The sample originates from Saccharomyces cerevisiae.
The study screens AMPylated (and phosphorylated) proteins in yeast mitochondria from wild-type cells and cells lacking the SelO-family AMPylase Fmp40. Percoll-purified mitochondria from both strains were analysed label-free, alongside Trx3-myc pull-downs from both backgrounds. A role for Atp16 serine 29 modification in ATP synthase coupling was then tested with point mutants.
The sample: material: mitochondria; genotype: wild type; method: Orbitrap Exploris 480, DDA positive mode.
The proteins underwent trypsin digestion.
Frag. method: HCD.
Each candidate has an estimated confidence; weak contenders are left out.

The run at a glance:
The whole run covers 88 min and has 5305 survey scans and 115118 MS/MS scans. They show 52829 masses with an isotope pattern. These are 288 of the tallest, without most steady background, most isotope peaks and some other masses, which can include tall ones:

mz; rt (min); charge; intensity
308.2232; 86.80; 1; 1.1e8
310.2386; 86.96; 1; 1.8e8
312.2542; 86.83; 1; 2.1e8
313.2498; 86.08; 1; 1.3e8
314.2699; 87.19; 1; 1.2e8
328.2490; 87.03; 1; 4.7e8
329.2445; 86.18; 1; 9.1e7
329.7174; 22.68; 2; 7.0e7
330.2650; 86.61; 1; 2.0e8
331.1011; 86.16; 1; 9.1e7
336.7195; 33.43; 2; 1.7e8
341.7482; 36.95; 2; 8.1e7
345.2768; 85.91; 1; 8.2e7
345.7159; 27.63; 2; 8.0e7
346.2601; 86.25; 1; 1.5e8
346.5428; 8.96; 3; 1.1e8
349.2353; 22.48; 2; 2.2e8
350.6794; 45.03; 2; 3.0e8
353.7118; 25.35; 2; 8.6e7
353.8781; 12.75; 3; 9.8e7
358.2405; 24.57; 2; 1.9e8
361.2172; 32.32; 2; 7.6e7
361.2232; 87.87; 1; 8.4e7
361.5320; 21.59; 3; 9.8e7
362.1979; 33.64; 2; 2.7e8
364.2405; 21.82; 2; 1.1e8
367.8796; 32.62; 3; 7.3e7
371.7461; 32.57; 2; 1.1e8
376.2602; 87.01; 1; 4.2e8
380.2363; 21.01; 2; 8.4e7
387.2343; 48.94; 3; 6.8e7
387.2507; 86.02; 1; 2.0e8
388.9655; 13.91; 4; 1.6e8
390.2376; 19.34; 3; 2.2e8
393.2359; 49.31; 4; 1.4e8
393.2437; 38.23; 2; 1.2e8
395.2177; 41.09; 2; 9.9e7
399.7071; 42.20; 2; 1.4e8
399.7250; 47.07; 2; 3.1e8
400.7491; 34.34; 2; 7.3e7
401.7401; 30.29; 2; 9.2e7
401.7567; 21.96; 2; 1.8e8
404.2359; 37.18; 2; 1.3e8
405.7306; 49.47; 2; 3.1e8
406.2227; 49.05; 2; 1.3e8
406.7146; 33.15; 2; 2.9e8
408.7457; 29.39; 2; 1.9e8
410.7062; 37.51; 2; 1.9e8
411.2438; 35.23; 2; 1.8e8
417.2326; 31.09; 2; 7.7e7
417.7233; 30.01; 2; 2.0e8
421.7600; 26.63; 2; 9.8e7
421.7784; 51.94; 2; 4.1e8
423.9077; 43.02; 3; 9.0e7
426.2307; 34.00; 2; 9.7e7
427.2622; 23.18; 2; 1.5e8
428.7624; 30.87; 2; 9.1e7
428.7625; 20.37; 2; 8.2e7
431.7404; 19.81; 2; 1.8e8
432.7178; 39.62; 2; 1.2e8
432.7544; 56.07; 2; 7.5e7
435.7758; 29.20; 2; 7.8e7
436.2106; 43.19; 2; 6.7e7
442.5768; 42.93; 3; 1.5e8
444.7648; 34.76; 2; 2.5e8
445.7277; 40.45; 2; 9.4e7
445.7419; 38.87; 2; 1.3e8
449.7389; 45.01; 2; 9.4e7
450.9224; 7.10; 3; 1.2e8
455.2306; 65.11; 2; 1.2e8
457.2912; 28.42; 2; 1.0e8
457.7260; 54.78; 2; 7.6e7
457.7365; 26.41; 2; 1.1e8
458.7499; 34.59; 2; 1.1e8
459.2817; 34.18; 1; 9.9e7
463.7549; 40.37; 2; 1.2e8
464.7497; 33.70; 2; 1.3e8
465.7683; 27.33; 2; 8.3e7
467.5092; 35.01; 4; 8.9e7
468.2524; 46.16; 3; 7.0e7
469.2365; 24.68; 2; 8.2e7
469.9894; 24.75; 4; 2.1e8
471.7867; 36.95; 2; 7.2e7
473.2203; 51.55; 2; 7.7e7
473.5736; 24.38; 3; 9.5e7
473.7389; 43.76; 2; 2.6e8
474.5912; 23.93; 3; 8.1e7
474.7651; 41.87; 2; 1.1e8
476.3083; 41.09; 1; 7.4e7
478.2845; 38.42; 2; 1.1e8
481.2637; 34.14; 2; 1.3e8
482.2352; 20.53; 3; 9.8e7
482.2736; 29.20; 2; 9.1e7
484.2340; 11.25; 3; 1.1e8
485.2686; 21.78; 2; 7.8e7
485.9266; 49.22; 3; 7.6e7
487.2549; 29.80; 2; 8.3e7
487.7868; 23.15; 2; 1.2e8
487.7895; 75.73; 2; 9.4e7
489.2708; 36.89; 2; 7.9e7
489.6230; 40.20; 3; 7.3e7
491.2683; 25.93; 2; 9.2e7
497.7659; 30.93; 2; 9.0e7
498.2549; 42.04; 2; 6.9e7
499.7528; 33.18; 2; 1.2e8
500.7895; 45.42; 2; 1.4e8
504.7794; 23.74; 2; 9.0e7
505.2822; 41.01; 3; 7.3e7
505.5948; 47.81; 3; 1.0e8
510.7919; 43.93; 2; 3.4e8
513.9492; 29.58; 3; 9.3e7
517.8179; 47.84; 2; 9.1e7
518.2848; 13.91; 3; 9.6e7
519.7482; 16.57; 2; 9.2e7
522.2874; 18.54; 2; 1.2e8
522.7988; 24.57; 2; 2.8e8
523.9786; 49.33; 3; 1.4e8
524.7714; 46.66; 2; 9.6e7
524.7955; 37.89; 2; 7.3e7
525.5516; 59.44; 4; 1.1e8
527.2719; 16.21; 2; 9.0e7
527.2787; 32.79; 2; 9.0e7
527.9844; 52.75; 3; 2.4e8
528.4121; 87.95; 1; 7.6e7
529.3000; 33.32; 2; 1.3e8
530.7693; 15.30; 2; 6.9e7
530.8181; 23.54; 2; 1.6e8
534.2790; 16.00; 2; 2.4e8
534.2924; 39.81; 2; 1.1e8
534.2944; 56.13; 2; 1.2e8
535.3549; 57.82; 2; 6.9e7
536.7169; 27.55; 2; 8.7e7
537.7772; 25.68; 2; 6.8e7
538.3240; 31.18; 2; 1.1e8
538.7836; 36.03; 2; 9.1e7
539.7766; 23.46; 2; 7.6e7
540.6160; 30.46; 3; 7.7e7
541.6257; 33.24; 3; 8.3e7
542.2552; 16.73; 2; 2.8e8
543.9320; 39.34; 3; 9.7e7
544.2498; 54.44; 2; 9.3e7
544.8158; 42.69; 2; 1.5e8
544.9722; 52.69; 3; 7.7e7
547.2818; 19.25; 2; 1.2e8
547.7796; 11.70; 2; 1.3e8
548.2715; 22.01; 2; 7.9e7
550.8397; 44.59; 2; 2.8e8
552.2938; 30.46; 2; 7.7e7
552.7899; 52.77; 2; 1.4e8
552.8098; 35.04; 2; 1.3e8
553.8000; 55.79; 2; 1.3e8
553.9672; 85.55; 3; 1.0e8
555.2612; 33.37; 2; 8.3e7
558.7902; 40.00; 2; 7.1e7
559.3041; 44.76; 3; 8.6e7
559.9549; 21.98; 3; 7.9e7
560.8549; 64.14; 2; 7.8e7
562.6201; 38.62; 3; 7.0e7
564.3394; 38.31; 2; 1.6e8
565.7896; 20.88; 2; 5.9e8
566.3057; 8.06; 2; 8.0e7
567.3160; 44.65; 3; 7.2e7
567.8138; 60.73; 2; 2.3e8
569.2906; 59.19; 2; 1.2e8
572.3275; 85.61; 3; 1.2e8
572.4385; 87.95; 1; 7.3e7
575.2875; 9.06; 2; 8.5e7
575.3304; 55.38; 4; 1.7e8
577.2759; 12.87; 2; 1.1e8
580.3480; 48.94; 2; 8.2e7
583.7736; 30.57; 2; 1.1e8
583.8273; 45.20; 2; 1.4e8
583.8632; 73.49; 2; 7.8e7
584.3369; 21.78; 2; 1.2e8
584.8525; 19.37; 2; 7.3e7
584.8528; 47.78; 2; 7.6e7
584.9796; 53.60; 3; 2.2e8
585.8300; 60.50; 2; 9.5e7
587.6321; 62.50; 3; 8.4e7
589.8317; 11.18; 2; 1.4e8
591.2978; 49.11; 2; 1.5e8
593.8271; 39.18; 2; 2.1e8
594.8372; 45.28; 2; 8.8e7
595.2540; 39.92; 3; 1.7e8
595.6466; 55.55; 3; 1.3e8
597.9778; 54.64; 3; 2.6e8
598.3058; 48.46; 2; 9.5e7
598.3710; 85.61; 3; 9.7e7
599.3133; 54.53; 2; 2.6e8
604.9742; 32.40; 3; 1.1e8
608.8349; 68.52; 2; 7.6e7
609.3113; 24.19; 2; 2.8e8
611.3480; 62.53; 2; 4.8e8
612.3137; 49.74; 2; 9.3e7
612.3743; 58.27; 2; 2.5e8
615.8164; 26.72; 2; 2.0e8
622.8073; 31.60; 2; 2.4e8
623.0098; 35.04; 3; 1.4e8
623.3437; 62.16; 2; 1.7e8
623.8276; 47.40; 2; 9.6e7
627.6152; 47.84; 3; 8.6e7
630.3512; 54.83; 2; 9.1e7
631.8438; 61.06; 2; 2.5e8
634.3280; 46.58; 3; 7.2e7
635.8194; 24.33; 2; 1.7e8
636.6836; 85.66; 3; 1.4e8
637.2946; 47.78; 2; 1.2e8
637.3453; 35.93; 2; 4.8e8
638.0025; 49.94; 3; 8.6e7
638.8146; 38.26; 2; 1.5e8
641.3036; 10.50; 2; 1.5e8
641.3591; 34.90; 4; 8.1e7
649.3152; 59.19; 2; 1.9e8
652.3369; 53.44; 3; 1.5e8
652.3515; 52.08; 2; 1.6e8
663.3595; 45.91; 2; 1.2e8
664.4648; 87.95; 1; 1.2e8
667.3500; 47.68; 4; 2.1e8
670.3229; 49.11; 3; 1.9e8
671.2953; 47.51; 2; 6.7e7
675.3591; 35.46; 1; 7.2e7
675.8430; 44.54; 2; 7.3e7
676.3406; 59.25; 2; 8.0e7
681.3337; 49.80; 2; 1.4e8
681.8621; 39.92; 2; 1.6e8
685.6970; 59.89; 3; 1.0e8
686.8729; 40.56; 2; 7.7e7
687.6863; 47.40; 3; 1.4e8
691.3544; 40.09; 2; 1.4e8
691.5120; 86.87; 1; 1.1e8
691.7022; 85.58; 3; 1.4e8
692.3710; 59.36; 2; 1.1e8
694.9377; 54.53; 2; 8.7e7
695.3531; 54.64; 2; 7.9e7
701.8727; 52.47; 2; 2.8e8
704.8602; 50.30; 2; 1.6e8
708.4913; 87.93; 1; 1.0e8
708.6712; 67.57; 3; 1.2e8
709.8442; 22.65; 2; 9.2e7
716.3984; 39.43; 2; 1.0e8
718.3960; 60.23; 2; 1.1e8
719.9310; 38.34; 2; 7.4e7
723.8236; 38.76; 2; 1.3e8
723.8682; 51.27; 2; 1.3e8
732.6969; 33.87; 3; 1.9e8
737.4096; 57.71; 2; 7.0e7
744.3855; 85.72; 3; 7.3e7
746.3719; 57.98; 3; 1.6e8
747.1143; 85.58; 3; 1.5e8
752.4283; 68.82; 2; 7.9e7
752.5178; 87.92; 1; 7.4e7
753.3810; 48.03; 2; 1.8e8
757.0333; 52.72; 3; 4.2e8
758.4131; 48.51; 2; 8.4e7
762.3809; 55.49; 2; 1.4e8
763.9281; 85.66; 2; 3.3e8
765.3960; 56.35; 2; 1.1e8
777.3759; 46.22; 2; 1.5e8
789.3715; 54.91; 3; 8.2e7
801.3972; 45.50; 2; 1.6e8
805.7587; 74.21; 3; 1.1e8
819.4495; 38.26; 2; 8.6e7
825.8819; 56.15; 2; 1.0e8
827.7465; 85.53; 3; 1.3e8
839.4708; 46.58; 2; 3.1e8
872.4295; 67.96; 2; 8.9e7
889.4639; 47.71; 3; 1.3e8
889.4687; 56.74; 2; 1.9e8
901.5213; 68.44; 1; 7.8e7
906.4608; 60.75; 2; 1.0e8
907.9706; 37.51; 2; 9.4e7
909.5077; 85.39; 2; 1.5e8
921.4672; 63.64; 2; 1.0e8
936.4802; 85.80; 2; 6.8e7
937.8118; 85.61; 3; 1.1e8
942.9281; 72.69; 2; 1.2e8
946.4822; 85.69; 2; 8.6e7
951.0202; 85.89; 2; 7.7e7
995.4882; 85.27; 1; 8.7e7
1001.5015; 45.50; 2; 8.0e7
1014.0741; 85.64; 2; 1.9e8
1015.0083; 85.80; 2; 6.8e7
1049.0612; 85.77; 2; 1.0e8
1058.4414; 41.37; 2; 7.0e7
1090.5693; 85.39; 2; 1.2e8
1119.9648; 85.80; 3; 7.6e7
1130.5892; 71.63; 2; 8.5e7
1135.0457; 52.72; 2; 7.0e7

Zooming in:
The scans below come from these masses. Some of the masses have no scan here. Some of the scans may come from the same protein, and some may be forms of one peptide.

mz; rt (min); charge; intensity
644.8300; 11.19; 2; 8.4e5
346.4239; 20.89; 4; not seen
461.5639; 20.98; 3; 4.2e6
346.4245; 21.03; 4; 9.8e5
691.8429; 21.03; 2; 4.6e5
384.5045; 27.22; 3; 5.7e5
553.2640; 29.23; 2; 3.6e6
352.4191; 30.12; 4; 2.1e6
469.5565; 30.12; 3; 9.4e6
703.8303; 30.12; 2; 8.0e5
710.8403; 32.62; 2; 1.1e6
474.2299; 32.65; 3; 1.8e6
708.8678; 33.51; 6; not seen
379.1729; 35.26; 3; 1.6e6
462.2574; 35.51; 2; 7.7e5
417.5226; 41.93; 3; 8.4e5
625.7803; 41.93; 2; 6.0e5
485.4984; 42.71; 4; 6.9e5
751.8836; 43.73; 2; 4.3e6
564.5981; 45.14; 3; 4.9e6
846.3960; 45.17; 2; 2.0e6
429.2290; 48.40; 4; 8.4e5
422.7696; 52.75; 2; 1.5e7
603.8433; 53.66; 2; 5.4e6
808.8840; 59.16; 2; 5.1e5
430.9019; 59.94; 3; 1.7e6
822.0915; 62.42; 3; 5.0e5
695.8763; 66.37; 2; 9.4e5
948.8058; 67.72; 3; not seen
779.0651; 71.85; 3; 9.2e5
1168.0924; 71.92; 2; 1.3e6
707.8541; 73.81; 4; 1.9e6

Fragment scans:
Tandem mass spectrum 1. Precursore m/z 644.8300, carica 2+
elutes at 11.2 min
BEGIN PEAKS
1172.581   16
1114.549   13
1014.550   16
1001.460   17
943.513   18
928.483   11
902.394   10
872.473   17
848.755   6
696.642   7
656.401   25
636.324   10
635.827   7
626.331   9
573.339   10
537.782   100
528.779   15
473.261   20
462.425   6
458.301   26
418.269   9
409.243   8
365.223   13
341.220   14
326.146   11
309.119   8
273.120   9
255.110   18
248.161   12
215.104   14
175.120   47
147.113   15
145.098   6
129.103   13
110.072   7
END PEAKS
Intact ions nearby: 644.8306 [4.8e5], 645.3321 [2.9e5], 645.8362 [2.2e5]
Peptide matches:
1. VDESERGEVLR, probability 99%
Source protein: Mitochondrial inner membrane i-AAA protease supercomplex subunit MGR3 (MGR3, Q04472)
Marked peaks:
175.120: y1
573.339: y5
365.223: y6^2
473.261: y8^2
537.782: y9^2
215.104: b2
902.394: b8
1001.460: b9
1114.549: b10
928.483: y8-NH3
528.779: y9-H2O^2
635.827: precursor-H2O^2
636.324: precursor-NH3^2

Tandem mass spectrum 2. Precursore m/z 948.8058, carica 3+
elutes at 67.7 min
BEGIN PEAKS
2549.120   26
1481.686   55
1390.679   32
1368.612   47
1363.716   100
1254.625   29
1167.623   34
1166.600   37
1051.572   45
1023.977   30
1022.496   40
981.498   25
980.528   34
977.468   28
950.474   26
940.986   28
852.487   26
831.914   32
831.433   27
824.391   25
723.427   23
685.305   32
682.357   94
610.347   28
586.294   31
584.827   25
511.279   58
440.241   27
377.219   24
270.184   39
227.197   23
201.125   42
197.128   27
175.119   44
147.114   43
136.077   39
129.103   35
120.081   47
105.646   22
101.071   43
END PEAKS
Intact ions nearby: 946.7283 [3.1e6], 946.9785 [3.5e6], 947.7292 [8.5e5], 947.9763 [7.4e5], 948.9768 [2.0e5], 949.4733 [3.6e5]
Peptide matches:
1. DNSLRPFM(+15.99)FDELPSQAQELVAQHR, probability 90%
Source protein: Small ribosomal subunit protein mS35 (RSM24, Q03976)
Marked peaks:
175.119: y1
440.241: y3
511.279: y4
610.347: y5
723.427: y6
852.487: y7
980.528: y8
1051.572: y9
1363.716: y12
682.357: y12^2
586.294: b5
977.468: b8
1368.612: b11
1481.686: b12
824.391: b14-H2O^2
201.125: internal-SL
101.071: imm. Q
120.081: imm. F

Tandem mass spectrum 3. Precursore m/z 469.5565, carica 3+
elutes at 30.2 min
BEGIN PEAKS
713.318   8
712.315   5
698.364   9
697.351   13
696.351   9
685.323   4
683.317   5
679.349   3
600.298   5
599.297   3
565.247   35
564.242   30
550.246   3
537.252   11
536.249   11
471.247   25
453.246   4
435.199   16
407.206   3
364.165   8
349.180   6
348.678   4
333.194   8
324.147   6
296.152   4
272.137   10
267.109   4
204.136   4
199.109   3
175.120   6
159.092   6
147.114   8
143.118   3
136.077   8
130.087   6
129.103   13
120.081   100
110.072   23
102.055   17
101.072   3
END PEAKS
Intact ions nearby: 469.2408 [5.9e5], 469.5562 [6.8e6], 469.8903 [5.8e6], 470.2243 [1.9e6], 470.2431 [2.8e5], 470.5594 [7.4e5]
Peptide matches:
1. RDYEFPEHWK, probability 99%
Source protein: Small ribosomal subunit protein mS35 (RSM24, Q03976)
Marked peaks:
147.114: y1
333.194: y2
599.297: y4
696.351: y5
348.678: y5^2
272.137: b2
435.199: b3
564.242: b4
129.103: y1-H2O
130.087: y1-NH3
407.206: a3
536.249: a4
267.109: internal-EH
296.152: internal-HW-CO
324.147: internal-HW
364.165: internal-PEH
550.246: internal-PEHW
102.055: imm. E
110.072: imm. H
120.081: imm. F
136.077: imm. Y
159.092: imm. W

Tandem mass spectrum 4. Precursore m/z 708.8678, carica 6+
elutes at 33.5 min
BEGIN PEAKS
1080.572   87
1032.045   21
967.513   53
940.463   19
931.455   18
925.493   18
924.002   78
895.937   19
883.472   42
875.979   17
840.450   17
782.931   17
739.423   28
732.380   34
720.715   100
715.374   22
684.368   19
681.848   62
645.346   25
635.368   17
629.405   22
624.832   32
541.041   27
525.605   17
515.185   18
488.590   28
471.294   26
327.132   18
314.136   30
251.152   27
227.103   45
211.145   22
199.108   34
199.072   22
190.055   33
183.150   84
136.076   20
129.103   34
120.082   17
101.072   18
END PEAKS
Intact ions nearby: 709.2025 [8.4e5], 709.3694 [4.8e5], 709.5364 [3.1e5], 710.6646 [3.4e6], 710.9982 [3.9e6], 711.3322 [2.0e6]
Peptide matches:
1. LHDIRPPASNFNTQESAPIPESPANSPTRPQMAPKPNLK, probability 90%
Source protein: Mitochondrial inner membrane i-AAA protease supercomplex subunit MGR3 (MGR3, Q04472)
Marked peaks:
471.294: y4
739.423: y13^2
782.931: y14^2
924.002: y17^2
967.513: y18^2
645.346: y18^3
1032.045: y19^2
1080.572: y20^2
720.715: y20^3
251.152: b2
635.368: b5
624.832: b11^2
681.848: b12^2
732.380: b13^2
488.590: b13^3
129.103: y1-H2O
883.472: b8-NH3
895.937: b16-NH3^2
931.455: b17-NH3^2
183.150: internal-PI-CO
199.108: internal-PT
211.145: internal-PI
227.103: internal-PE
314.136: internal-PES
101.072: imm. Q
120.082: imm. F

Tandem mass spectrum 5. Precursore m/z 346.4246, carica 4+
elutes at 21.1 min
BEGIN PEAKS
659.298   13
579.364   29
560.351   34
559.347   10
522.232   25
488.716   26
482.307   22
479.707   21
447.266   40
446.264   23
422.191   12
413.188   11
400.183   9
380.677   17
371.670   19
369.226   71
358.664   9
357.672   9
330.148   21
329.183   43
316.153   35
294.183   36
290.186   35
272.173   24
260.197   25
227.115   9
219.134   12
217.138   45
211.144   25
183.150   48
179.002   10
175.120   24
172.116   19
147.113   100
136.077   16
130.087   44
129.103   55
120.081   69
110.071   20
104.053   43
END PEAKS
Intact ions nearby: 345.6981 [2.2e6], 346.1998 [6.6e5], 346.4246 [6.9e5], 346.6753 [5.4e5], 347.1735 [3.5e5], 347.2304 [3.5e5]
Peptide matches:
1. SRYDHTTDIFK, probability 99%
Source protein: Small ribosomal subunit protein mS35 (RSM24, Q03976)
Marked peaks:
147.113: y1
294.183: y2
522.232: b4
659.298: b5
330.148: b5^2
380.677: b6^2
488.716: b8^2
129.103: y1-H2O
130.087: y1-NH3
227.115: b2-NH3
371.670: b6-H2O^2
422.191: b7-H2O^2
479.707: b8-H2O^2
110.071: imm. H
120.081: imm. F
136.077: imm. Y

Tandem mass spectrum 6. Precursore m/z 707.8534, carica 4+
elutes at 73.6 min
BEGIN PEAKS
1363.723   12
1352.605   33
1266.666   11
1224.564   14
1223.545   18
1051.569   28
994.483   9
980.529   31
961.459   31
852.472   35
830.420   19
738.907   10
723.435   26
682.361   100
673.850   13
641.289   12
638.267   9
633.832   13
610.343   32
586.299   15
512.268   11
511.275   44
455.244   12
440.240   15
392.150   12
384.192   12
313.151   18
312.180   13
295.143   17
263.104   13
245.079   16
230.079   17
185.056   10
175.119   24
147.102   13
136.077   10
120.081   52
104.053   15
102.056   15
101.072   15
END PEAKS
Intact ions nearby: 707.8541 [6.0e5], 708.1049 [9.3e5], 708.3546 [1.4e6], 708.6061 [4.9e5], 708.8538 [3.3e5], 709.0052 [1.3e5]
Relative to scan 2, the neutral mass is about 16.01 Da lighter. Recurring here: that scan's y4, y5, y6, y7, y8, y9, y12 and y12^2. Moved by the same mass: scan 2's b8 to 961.459, b11 to 1352.605.
Peptide matches:
1. DNSLRPFMFDELPSQAQELVAQHR, probability 99%
Source protein: Small ribosomal subunit protein mS35 (RSM24, Q03976)
Marked peaks:
175.119: y1
312.180: y2
440.240: y3
511.275: y4
610.343: y5
723.435: y6
852.472: y7
980.529: y8
1051.569: y9
1266.666: y11
633.832: y11^2
1363.723: y12
682.361: y12^2
455.244: y12^3
738.907: y13^2
230.079: b2
586.299: b5
830.420: b7
961.459: b8
1223.545: b10
1352.605: b11
673.850: y12-NH3^2
245.079: internal-DE
263.104: internal-FD
295.143: internal-PSQ-H2O
313.151: internal-PSQ
384.192: internal-PSQA
392.150: internal-FDE
638.267: internal-PFMFD
641.289: internal-PSQAQE
101.072: imm. Q
102.056: imm. E
104.053: imm. M
120.081: imm. F

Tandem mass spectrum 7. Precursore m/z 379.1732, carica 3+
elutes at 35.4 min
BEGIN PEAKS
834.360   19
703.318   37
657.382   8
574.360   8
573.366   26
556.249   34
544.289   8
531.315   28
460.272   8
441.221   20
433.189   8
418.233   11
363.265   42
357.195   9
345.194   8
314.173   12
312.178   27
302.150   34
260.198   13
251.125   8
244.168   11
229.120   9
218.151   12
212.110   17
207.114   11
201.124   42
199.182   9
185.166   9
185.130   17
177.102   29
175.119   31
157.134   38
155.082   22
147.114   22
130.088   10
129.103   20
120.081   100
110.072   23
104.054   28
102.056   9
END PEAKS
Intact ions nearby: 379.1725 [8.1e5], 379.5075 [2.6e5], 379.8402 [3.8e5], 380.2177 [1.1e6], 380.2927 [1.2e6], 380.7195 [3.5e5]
Peptide matches:
1. PGFMFDEHR, probability 99%
Source protein: MIOREX complex component 2 (COQ11, Q05892)
Marked peaks:
175.119: y1
312.178: y2
441.221: y3
556.249: y4
703.318: y5
834.360: y6
155.082: b2
302.150: b3
433.189: b4
212.110: y3-H2O^2
102.056: imm. E
104.054: imm. M
110.072: imm. H
120.081: imm. F

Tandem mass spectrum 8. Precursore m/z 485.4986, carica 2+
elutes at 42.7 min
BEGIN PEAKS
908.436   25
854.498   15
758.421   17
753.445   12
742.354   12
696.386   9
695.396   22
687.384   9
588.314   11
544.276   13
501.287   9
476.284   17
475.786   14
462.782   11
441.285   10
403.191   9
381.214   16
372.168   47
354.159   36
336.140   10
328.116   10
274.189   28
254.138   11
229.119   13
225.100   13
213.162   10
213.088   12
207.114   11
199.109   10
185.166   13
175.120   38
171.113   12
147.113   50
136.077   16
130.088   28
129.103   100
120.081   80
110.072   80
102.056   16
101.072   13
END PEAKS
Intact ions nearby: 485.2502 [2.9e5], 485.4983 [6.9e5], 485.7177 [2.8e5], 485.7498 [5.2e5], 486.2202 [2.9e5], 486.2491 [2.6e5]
Peptide matches: no confident match

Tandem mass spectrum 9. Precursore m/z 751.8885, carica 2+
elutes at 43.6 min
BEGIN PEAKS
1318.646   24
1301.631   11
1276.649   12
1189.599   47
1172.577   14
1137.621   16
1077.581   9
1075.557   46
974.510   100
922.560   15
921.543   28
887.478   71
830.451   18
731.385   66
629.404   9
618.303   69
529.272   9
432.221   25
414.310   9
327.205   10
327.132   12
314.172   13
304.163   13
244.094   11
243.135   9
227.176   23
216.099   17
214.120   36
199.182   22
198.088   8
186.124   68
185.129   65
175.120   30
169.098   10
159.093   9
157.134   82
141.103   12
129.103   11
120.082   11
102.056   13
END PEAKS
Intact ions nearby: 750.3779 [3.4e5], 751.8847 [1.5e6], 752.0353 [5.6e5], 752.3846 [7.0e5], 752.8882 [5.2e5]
Peptide matches:
1. ALENTSGVIWQER, probability 99%
Source protein: Early meiotic induction protein 1 (EMI1, Q04406)
Marked peaks:
175.120: y1
304.163: y2
432.221: y3
618.303: y4
731.385: y5
830.451: y6
887.478: y7
974.510: y8
1075.557: y9
1189.599: y10
1318.646: y11
185.129: b2
314.172: b3
529.272: y9-H2O^2
1172.577: y10-NH3
157.134: a2
198.088: internal-NT-H2O
216.099: internal-NT
243.135: internal-LE
244.094: internal-EN
102.056: imm. E
159.093: imm. W

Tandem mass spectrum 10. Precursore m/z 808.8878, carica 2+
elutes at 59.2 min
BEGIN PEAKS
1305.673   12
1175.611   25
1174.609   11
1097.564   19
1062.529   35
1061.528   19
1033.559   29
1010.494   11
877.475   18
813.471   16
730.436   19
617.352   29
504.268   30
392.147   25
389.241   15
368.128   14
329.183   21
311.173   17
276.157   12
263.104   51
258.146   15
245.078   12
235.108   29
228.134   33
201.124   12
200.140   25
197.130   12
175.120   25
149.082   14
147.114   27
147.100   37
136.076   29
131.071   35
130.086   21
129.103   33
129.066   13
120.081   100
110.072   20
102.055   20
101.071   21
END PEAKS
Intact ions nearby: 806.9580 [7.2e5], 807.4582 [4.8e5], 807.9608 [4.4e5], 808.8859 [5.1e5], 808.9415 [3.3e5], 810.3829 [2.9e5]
Peptide matches:
1. FDEQGYM(+15.99)ILDLEK, probability 90%
Source protein: Mitochondrial inner membrane i-AAA protease supercomplex subunit MGR3 (MGR3, Q04472)
Marked peaks:
147.114: y1
276.157: y2
389.241: y3
504.268: y4
617.352: y5
730.436: y6
877.475: y7
1097.564: y9
263.104: b2
392.147: b3
129.103: y1-H2O
130.086: y1-NH3
258.146: y2-H2O
813.471: y7-CH4SO
1033.559: y9-CH4SO
235.108: a2
245.078: internal-DE
368.128: internal-GYM(+15.99)
101.071: imm. Q
102.055: imm. E
120.081: imm. F
136.076: imm. Y

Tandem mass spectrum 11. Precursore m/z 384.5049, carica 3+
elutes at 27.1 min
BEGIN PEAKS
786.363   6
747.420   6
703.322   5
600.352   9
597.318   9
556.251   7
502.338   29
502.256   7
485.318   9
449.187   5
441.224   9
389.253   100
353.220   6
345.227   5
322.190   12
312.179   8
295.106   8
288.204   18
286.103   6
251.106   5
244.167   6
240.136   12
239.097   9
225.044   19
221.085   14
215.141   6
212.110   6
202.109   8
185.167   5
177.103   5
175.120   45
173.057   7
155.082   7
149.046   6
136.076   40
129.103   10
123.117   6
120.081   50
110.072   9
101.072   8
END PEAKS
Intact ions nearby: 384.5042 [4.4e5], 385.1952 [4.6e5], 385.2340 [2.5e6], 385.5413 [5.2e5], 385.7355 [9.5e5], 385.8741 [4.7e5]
Relative to scan 7, the neutral mass is about 16.00 Da heavier. Shared peaks include scan 7's b2, y1, y2, y3, y4 and y5. Shifted by that mass: scan 7's b4 to 449.187.
Peptide matches:
1. PGFM(+15.99)FDEHR, probability 99%
Source protein: MIOREX complex component 2 (COQ11, Q05892)
Marked peaks:
175.120: y1
312.179: y2
441.224: y3
556.251: y4
703.322: y5
155.082: b2
449.187: b4
212.110: y3-H2O^2
110.072: imm. H
120.081: imm. F

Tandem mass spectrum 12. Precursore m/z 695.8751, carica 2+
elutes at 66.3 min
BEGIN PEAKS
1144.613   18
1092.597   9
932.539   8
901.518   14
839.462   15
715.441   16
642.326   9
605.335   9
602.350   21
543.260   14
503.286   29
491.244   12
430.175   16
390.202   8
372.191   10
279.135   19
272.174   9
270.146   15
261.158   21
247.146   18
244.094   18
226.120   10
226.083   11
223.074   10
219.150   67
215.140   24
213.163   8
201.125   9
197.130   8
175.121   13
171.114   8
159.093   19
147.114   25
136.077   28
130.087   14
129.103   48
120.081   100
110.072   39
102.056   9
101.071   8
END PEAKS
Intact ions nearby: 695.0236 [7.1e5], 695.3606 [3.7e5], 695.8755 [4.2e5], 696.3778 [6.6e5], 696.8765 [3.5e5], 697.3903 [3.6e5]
Peptide matches:
1. FVNEWLVLENK, probability 99%
Source protein: Ribonuclease Z (TRZ1, P36159)
Marked peaks:
147.114: y1
261.158: y2
390.202: y3
503.286: y4
602.350: y5
715.441: y6
901.518: y7
1144.613: y9
247.146: b2
129.103: y1-H2O
130.087: y1-NH3
372.191: y3-H2O
219.150: a2
213.163: internal-LV
226.083: internal-NE-H2O
244.094: internal-NE
430.175: internal-NEW
543.260: internal-NEWL
102.056: imm. E
120.081: imm. F
159.093: imm. W

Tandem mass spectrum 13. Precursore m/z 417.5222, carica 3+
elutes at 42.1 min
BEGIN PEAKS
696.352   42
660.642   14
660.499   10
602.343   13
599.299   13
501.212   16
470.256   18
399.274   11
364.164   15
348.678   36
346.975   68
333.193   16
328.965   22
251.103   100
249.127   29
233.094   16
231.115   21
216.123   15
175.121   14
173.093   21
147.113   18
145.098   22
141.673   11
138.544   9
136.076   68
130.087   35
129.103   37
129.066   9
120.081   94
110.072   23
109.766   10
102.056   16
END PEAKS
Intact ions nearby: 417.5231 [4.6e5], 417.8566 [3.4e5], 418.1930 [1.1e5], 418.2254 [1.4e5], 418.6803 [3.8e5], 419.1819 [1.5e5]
Against scan 3, this peptide measures about 156.10 Da lighter. Shared peaks include that scan's y1, y2, y4, y5 and y5^2.
Peptide matches:
1. DYEFPEHWK, probability 95%
Source protein: Small ribosomal subunit protein mS35 (RSM24, Q03976)
Marked peaks:
147.113: y1
333.193: y2
470.256: y3
599.299: y4
696.352: y5
348.678: y5^2
129.103: y1-H2O
130.087: y1-NH3
251.103: a2
364.164: internal-PEH
102.056: imm. E
110.072: imm. H
120.081: imm. F
136.076: imm. Y

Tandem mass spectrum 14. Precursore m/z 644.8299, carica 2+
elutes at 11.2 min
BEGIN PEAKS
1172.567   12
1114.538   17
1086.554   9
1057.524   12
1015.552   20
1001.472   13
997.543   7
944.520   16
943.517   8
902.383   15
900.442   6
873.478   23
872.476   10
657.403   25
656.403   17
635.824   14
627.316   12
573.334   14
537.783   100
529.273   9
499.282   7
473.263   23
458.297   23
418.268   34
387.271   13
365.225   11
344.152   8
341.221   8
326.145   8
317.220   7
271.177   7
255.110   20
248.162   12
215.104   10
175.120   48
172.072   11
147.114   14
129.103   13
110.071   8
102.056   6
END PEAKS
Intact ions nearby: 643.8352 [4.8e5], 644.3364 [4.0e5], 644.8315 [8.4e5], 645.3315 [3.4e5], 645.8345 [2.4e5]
The same precursor as scan 1 and at about the same time. The peaks in common include that scan's b8, b9, b10, y1, y5, y6^2, y8^2 and y9^2.
Peptide matches:
1. VDESERGEVLR, probability 99%
Source protein: Mitochondrial inner membrane i-AAA protease supercomplex subunit MGR3 (MGR3, Q04472)
Marked peaks:
175.120: y1
387.271: y3
573.334: y5
365.225: y6^2
473.263: y8^2
537.783: y9^2
215.104: b2
344.152: b3
902.383: b8
1001.472: b9
1114.538: b10
271.177: y2-NH3
499.282: y4-NH3
1057.524: y9-NH3
529.273: y9-NH3^2
1172.567: y10-NH3
1086.554: a10
635.824: precursor-H2O^2
102.056: imm. E

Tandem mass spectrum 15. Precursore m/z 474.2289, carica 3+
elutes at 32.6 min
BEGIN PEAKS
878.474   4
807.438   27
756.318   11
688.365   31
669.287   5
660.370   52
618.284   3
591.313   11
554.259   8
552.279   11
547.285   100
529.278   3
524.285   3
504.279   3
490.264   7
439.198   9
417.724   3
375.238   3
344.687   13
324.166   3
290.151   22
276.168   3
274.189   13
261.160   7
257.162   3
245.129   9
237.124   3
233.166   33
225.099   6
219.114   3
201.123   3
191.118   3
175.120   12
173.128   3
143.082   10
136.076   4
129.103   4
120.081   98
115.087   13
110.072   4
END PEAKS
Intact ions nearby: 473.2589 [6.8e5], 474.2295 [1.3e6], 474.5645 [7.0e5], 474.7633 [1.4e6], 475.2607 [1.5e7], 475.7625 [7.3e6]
Peptide matches:
1. SHVDLLSDDYTR, probability 90%
Source protein: Mitochondrial inner membrane i-AAA protease supercomplex subunit MGR3 (MGR3, Q04472)
Marked peaks:
175.120: y1
276.168: y2
554.259: y4
669.287: y5
756.318: y6
225.099: b2
324.166: b3
439.198: b4
552.279: b5
524.285: a5
110.072: imm. H
136.076: imm. Y

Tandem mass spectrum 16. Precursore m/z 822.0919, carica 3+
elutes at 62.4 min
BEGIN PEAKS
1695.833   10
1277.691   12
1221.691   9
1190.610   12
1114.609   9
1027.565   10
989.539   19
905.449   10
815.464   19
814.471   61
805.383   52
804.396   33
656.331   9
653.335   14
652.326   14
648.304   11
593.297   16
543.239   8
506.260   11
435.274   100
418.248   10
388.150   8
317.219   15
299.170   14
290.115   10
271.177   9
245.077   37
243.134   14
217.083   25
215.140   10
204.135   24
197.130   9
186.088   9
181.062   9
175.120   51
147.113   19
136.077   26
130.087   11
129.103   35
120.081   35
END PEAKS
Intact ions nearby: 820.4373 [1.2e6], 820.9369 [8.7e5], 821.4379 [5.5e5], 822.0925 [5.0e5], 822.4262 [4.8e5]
Peptide matches:
1. DELNALLTTSEYSNVPVN(+0.98)DIKK, probability 80%
Source protein: Small ribosomal subunit protein mS35 (RSM24, Q03976), if the peptide is right
Marked peaks:
147.113: y1
814.471: y7
1027.565: y9
1114.609: y10
1277.691: y11
1695.833: y15
245.077: b2
543.239: b5
656.331: b6
129.103: y1-H2O
130.087: y1-NH3
217.083: a2
299.170: internal-LNA
136.077: imm. Y

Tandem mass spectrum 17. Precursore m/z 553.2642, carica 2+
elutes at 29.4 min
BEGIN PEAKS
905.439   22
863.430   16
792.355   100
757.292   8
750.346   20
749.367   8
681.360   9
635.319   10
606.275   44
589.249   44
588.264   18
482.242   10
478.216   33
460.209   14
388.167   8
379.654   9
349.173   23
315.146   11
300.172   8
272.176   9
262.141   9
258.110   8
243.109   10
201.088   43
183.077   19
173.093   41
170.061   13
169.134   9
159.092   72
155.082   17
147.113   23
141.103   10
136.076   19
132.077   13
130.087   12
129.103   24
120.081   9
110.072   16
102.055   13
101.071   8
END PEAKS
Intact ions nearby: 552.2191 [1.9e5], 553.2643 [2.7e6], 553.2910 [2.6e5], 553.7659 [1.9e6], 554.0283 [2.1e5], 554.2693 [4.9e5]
Peptide matches:
1. EAIWQESDK, probability 99%
Source protein: Mitochondrial inner membrane i-AAA protease supercomplex subunit MGR3 (MGR3, Q04472)
Marked peaks:
147.113: y1
262.141: y2
349.173: y3
478.216: y4
606.275: y5
792.355: y6
905.439: y7
201.088: b2
129.103: y1-H2O
130.087: y1-NH3
460.209: y4-H2O
588.264: y5-H2O
589.249: y5-NH3
388.167: y6-NH3^2
183.077: b2-H2O
482.242: b4-H2O
102.055: a1
173.093: a2
258.110: internal-QE
272.176: internal-IW-CO
300.172: internal-IW
315.146: internal-WQ
101.071: imm. Q
159.092: imm. W

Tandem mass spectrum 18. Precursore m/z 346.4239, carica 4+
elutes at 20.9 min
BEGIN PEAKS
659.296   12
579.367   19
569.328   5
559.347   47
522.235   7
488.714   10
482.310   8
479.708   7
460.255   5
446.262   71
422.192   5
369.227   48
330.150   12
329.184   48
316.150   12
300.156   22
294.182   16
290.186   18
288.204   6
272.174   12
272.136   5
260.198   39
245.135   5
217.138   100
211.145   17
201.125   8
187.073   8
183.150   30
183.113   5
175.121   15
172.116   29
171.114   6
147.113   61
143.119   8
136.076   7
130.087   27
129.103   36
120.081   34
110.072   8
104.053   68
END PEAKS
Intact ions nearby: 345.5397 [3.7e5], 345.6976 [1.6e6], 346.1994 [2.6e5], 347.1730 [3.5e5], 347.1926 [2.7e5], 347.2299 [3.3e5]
Same precursor as scan 5 and at about the same time. Recurring here: scan 5's b4, b5, b5^2, b8^2, y1 and y2.
Peptide matches:
1. SRYDHTTDIFK, probability 99%
Source protein: Small ribosomal subunit protein mS35 (RSM24, Q03976)
Marked peaks:
147.113: y1
294.182: y2
522.235: b4
659.296: b5
330.150: b5^2
488.714: b8^2
129.103: y1-H2O
130.087: y1-NH3
422.192: b7-H2O^2
479.708: b8-H2O^2
110.072: imm. H
120.081: imm. F
136.076: imm. Y

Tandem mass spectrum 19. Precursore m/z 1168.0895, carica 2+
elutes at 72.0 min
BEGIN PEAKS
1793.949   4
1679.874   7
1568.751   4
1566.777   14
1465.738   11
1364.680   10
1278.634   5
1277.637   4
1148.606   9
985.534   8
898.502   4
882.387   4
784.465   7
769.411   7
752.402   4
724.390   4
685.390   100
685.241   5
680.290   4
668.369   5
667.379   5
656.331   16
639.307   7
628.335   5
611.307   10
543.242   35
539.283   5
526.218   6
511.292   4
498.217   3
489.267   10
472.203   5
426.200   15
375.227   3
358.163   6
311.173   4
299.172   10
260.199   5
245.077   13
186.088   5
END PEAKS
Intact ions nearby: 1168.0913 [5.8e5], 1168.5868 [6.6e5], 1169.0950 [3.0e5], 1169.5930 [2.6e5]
Peptide matches:
1. DELNALLTTSEYSNVPVNDIK, probability 99%
Source protein: Small ribosomal subunit protein mS35 (RSM24, Q03976)
Marked peaks:
260.199: y2
375.227: y3
489.267: y4
685.390: y6
784.465: y7
898.502: y8
985.534: y9
1148.606: y10
1277.637: y11
1364.680: y12
1465.738: y13
1566.777: y14
1679.874: y15
245.077: b2
358.163: b3
472.203: b4
543.242: b5
656.331: b6
769.411: b7
667.379: y6-H2O
668.369: y6-NH3
526.218: b5-NH3
639.307: b6-NH3
628.335: a6
186.088: internal-NA
299.172: internal-LNA
311.173: internal-NVP
426.200: internal-PVND
539.283: internal-PVNDI
1278.634: y11 M+1

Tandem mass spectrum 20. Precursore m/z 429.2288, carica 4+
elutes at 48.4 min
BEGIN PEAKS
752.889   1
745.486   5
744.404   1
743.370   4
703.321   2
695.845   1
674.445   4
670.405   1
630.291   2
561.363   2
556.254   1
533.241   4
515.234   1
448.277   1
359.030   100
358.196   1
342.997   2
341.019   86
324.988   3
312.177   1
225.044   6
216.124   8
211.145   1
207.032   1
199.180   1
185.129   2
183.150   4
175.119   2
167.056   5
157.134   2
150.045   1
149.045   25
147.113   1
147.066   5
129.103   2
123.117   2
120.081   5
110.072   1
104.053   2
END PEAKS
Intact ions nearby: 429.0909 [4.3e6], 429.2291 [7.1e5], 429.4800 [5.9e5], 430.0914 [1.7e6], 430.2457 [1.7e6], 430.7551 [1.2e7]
Relative to scan 7, the neutral mass is about 578.39 Da heavier. The peaks in common include scan 7's y1, y2, y4 and y5.
Peptide matches:
1. PIIVRPGFMFDEHR, probability 80%
Source protein: MIOREX complex component 2 (COQ11, Q05892), if the peptide is right
Marked peaks:
175.119: y1
312.177: y2
556.254: y4
703.321: y5
695.845: y11^2
211.145: b2
743.370: y12-H2O^2
183.150: a2
104.053: imm. M
110.072: imm. H
120.081: imm. F

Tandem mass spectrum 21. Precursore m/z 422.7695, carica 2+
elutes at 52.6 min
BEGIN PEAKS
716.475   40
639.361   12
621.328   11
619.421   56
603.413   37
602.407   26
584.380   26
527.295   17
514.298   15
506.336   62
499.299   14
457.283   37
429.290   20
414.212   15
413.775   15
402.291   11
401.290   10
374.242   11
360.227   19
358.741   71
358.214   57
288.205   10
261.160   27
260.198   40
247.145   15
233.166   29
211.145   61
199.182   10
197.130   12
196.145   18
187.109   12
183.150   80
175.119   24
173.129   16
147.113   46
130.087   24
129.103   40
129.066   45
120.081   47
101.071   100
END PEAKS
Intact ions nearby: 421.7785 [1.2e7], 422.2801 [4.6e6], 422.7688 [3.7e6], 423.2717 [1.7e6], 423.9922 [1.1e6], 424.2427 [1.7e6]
Peptide matches:
1. IFPLLNK, probability 65%
Source protein: Ribonuclease Z (TRZ1, P36159), if the peptide is right
Marked peaks:
147.113: y1
374.242: y3
261.160: b2
358.214: b3
584.380: b5
129.103: y1-H2O
130.087: y1-NH3
233.166: a2
120.081: imm. F

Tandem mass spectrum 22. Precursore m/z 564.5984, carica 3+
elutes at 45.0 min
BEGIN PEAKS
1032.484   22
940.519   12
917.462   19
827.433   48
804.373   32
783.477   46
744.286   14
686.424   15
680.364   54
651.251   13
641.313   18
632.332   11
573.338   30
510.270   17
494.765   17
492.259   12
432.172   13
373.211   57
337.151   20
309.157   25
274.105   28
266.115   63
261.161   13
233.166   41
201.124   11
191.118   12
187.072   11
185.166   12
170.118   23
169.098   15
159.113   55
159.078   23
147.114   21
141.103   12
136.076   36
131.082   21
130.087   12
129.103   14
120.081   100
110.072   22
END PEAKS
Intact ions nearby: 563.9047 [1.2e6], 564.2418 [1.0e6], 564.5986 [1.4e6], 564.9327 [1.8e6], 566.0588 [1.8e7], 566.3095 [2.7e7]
Peptide matches:
1. EGPAFSADLYMHPEK, probability 99%
Source protein: Small ribosomal subunit protein mS35 (RSM24, Q03976)
Marked peaks:
147.114: y1
373.211: y3
510.270: y4
641.313: y5
804.373: y6
917.462: y7
1032.484: y8
187.072: b2
129.103: y1-H2O
130.087: y1-NH3
492.259: y4-H2O
266.115: b3-H2O
337.151: b4-H2O
159.078: a2
141.103: internal-PA-CO
169.098: internal-PA
274.105: internal-SAD
432.172: internal-YMH
110.072: imm. H
120.081: imm. F
136.076: imm. Y

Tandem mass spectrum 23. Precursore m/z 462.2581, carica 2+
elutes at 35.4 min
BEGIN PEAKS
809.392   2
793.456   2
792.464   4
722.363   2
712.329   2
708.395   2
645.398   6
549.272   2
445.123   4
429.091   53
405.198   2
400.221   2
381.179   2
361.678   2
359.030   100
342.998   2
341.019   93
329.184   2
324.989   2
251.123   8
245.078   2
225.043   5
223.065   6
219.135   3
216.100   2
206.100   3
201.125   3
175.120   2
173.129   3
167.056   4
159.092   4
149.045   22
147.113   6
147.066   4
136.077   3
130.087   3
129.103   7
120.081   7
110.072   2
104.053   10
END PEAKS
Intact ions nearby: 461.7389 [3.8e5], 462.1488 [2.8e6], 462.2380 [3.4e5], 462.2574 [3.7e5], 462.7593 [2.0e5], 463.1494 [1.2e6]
Peptide matches:
1. MFSQLAVK, probability 90%
Source protein: Ribonuclease Z (TRZ1, P36159)
Marked peaks:
147.113: y1
645.398: y6
792.464: y7
129.103: y1-H2O
130.087: y1-NH3
251.123: a2
104.053: imm. M
120.081: imm. F

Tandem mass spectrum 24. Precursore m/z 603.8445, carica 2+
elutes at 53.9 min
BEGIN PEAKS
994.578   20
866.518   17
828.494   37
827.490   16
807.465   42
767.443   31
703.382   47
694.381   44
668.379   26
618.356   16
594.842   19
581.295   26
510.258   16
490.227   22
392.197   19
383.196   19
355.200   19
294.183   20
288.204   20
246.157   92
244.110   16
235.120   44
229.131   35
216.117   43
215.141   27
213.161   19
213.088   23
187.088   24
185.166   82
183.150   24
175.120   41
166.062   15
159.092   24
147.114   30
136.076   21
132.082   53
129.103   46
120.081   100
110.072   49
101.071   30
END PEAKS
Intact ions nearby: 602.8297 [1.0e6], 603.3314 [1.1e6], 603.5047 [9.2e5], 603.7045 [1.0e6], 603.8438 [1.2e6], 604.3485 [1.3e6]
Peptide matches:
1. QSAIILADTFK, probability 99%
Source protein: MIOREX complex component 2 (COQ11, Q05892)
Marked peaks:
147.114: y1
294.183: y2
510.258: y4
581.295: y5
694.381: y6
807.465: y7
129.103: y1-H2O
383.196: b4-NH3
101.071: a1
594.842: precursor-H2O^2
120.081: imm. F

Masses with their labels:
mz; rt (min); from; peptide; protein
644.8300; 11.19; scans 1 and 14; VDESERGEVLR; MGR3
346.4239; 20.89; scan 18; SRYDHTTDIFK; RSM24
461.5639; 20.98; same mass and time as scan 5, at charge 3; SRYDHTTDIFK; RSM24
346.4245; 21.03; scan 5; SRYDHTTDIFK; RSM24
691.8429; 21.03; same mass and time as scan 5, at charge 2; SRYDHTTDIFK; RSM24
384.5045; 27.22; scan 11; PGFM(+15.99)FDEHR; COQ11
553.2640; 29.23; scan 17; EAIWQESDK; MGR3
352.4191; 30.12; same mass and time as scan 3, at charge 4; RDYEFPEHWK; RSM24
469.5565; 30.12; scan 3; RDYEFPEHWK; RSM24
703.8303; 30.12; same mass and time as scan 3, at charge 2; RDYEFPEHWK; RSM24
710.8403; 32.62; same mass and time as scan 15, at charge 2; SHVDLLSDDYTR; MGR3
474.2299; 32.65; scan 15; SHVDLLSDDYTR; MGR3
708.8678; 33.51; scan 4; LHDIRPPASNFNTQESAPIPESPANSPTRPQMAPKPNLK; MGR3
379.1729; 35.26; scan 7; PGFMFDEHR; COQ11
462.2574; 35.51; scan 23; MFSQLAVK; TRZ1
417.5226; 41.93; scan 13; DYEFPEHWK; RSM24
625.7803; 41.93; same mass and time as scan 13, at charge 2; DYEFPEHWK; RSM24
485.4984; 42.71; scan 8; no label; -
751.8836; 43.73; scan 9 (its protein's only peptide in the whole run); ALENTSGVIWQER; EMI1 (rests on one peptide)
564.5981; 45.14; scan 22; EGPAFSADLYMHPEK; RSM24
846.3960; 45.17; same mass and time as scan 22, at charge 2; EGPAFSADLYMHPEK; RSM24
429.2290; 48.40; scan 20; PIIVRPGFMFDEHR (uncertain); COQ11, if the peptide is right
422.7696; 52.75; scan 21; IFPLLNK (uncertain); TRZ1, if the peptide is right
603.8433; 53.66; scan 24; QSAIILADTFK; COQ11
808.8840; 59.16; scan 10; FDEQGYM(+15.99)ILDLEK; MGR3
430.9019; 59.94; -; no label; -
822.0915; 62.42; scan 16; DELNALLTTSEYSNVPVN(+0.98)DIKK (uncertain); RSM24, if the peptide is right
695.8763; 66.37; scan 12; FVNEWLVLENK; TRZ1
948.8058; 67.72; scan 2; DNSLRPFM(+15.99)FDELPSQAQELVAQHR; RSM24
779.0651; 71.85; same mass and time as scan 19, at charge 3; DELNALLTTSEYSNVPVNDIK; RSM24
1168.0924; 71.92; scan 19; DELNALLTTSEYSNVPVNDIK; RSM24
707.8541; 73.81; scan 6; DNSLRPFMFDELPSQAQELVAQHR; RSM24

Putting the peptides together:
- Scans 1, 4, 10, 14, 15 and 17: 5 peptides of Mitochondrial inner membrane i-AAA protease supercomplex subunit MGR3 (MGR3, Q04472). These scans cover residues 35-73, 114-122, 144-155, 194-204 and 281-293 of its 501 residues.
- Scans 2, 3, 5, 6, 13, 18, 19 and 22: 6 peptides of Small ribosomal subunit protein mS35 (RSM24, Q03976). These scans cover residues 42-56, 85-105, 126-149, 225-235 and 290-299 of its 319 residues. Scan 16 may belong here too.
- Scans 7, 11 and 24: 2 peptides of MIOREX complex component 2 (COQ11, Q05892). These scans cover residues 130-140 and 200-208 of its 277 residues. Scan 20 may belong here too.
- Scans 12 and 23: 2 peptides of Ribonuclease Z (TRZ1, P36159). These scans cover residues 520-527 and 579-589 of its 838 residues. Scan 21 may belong here too.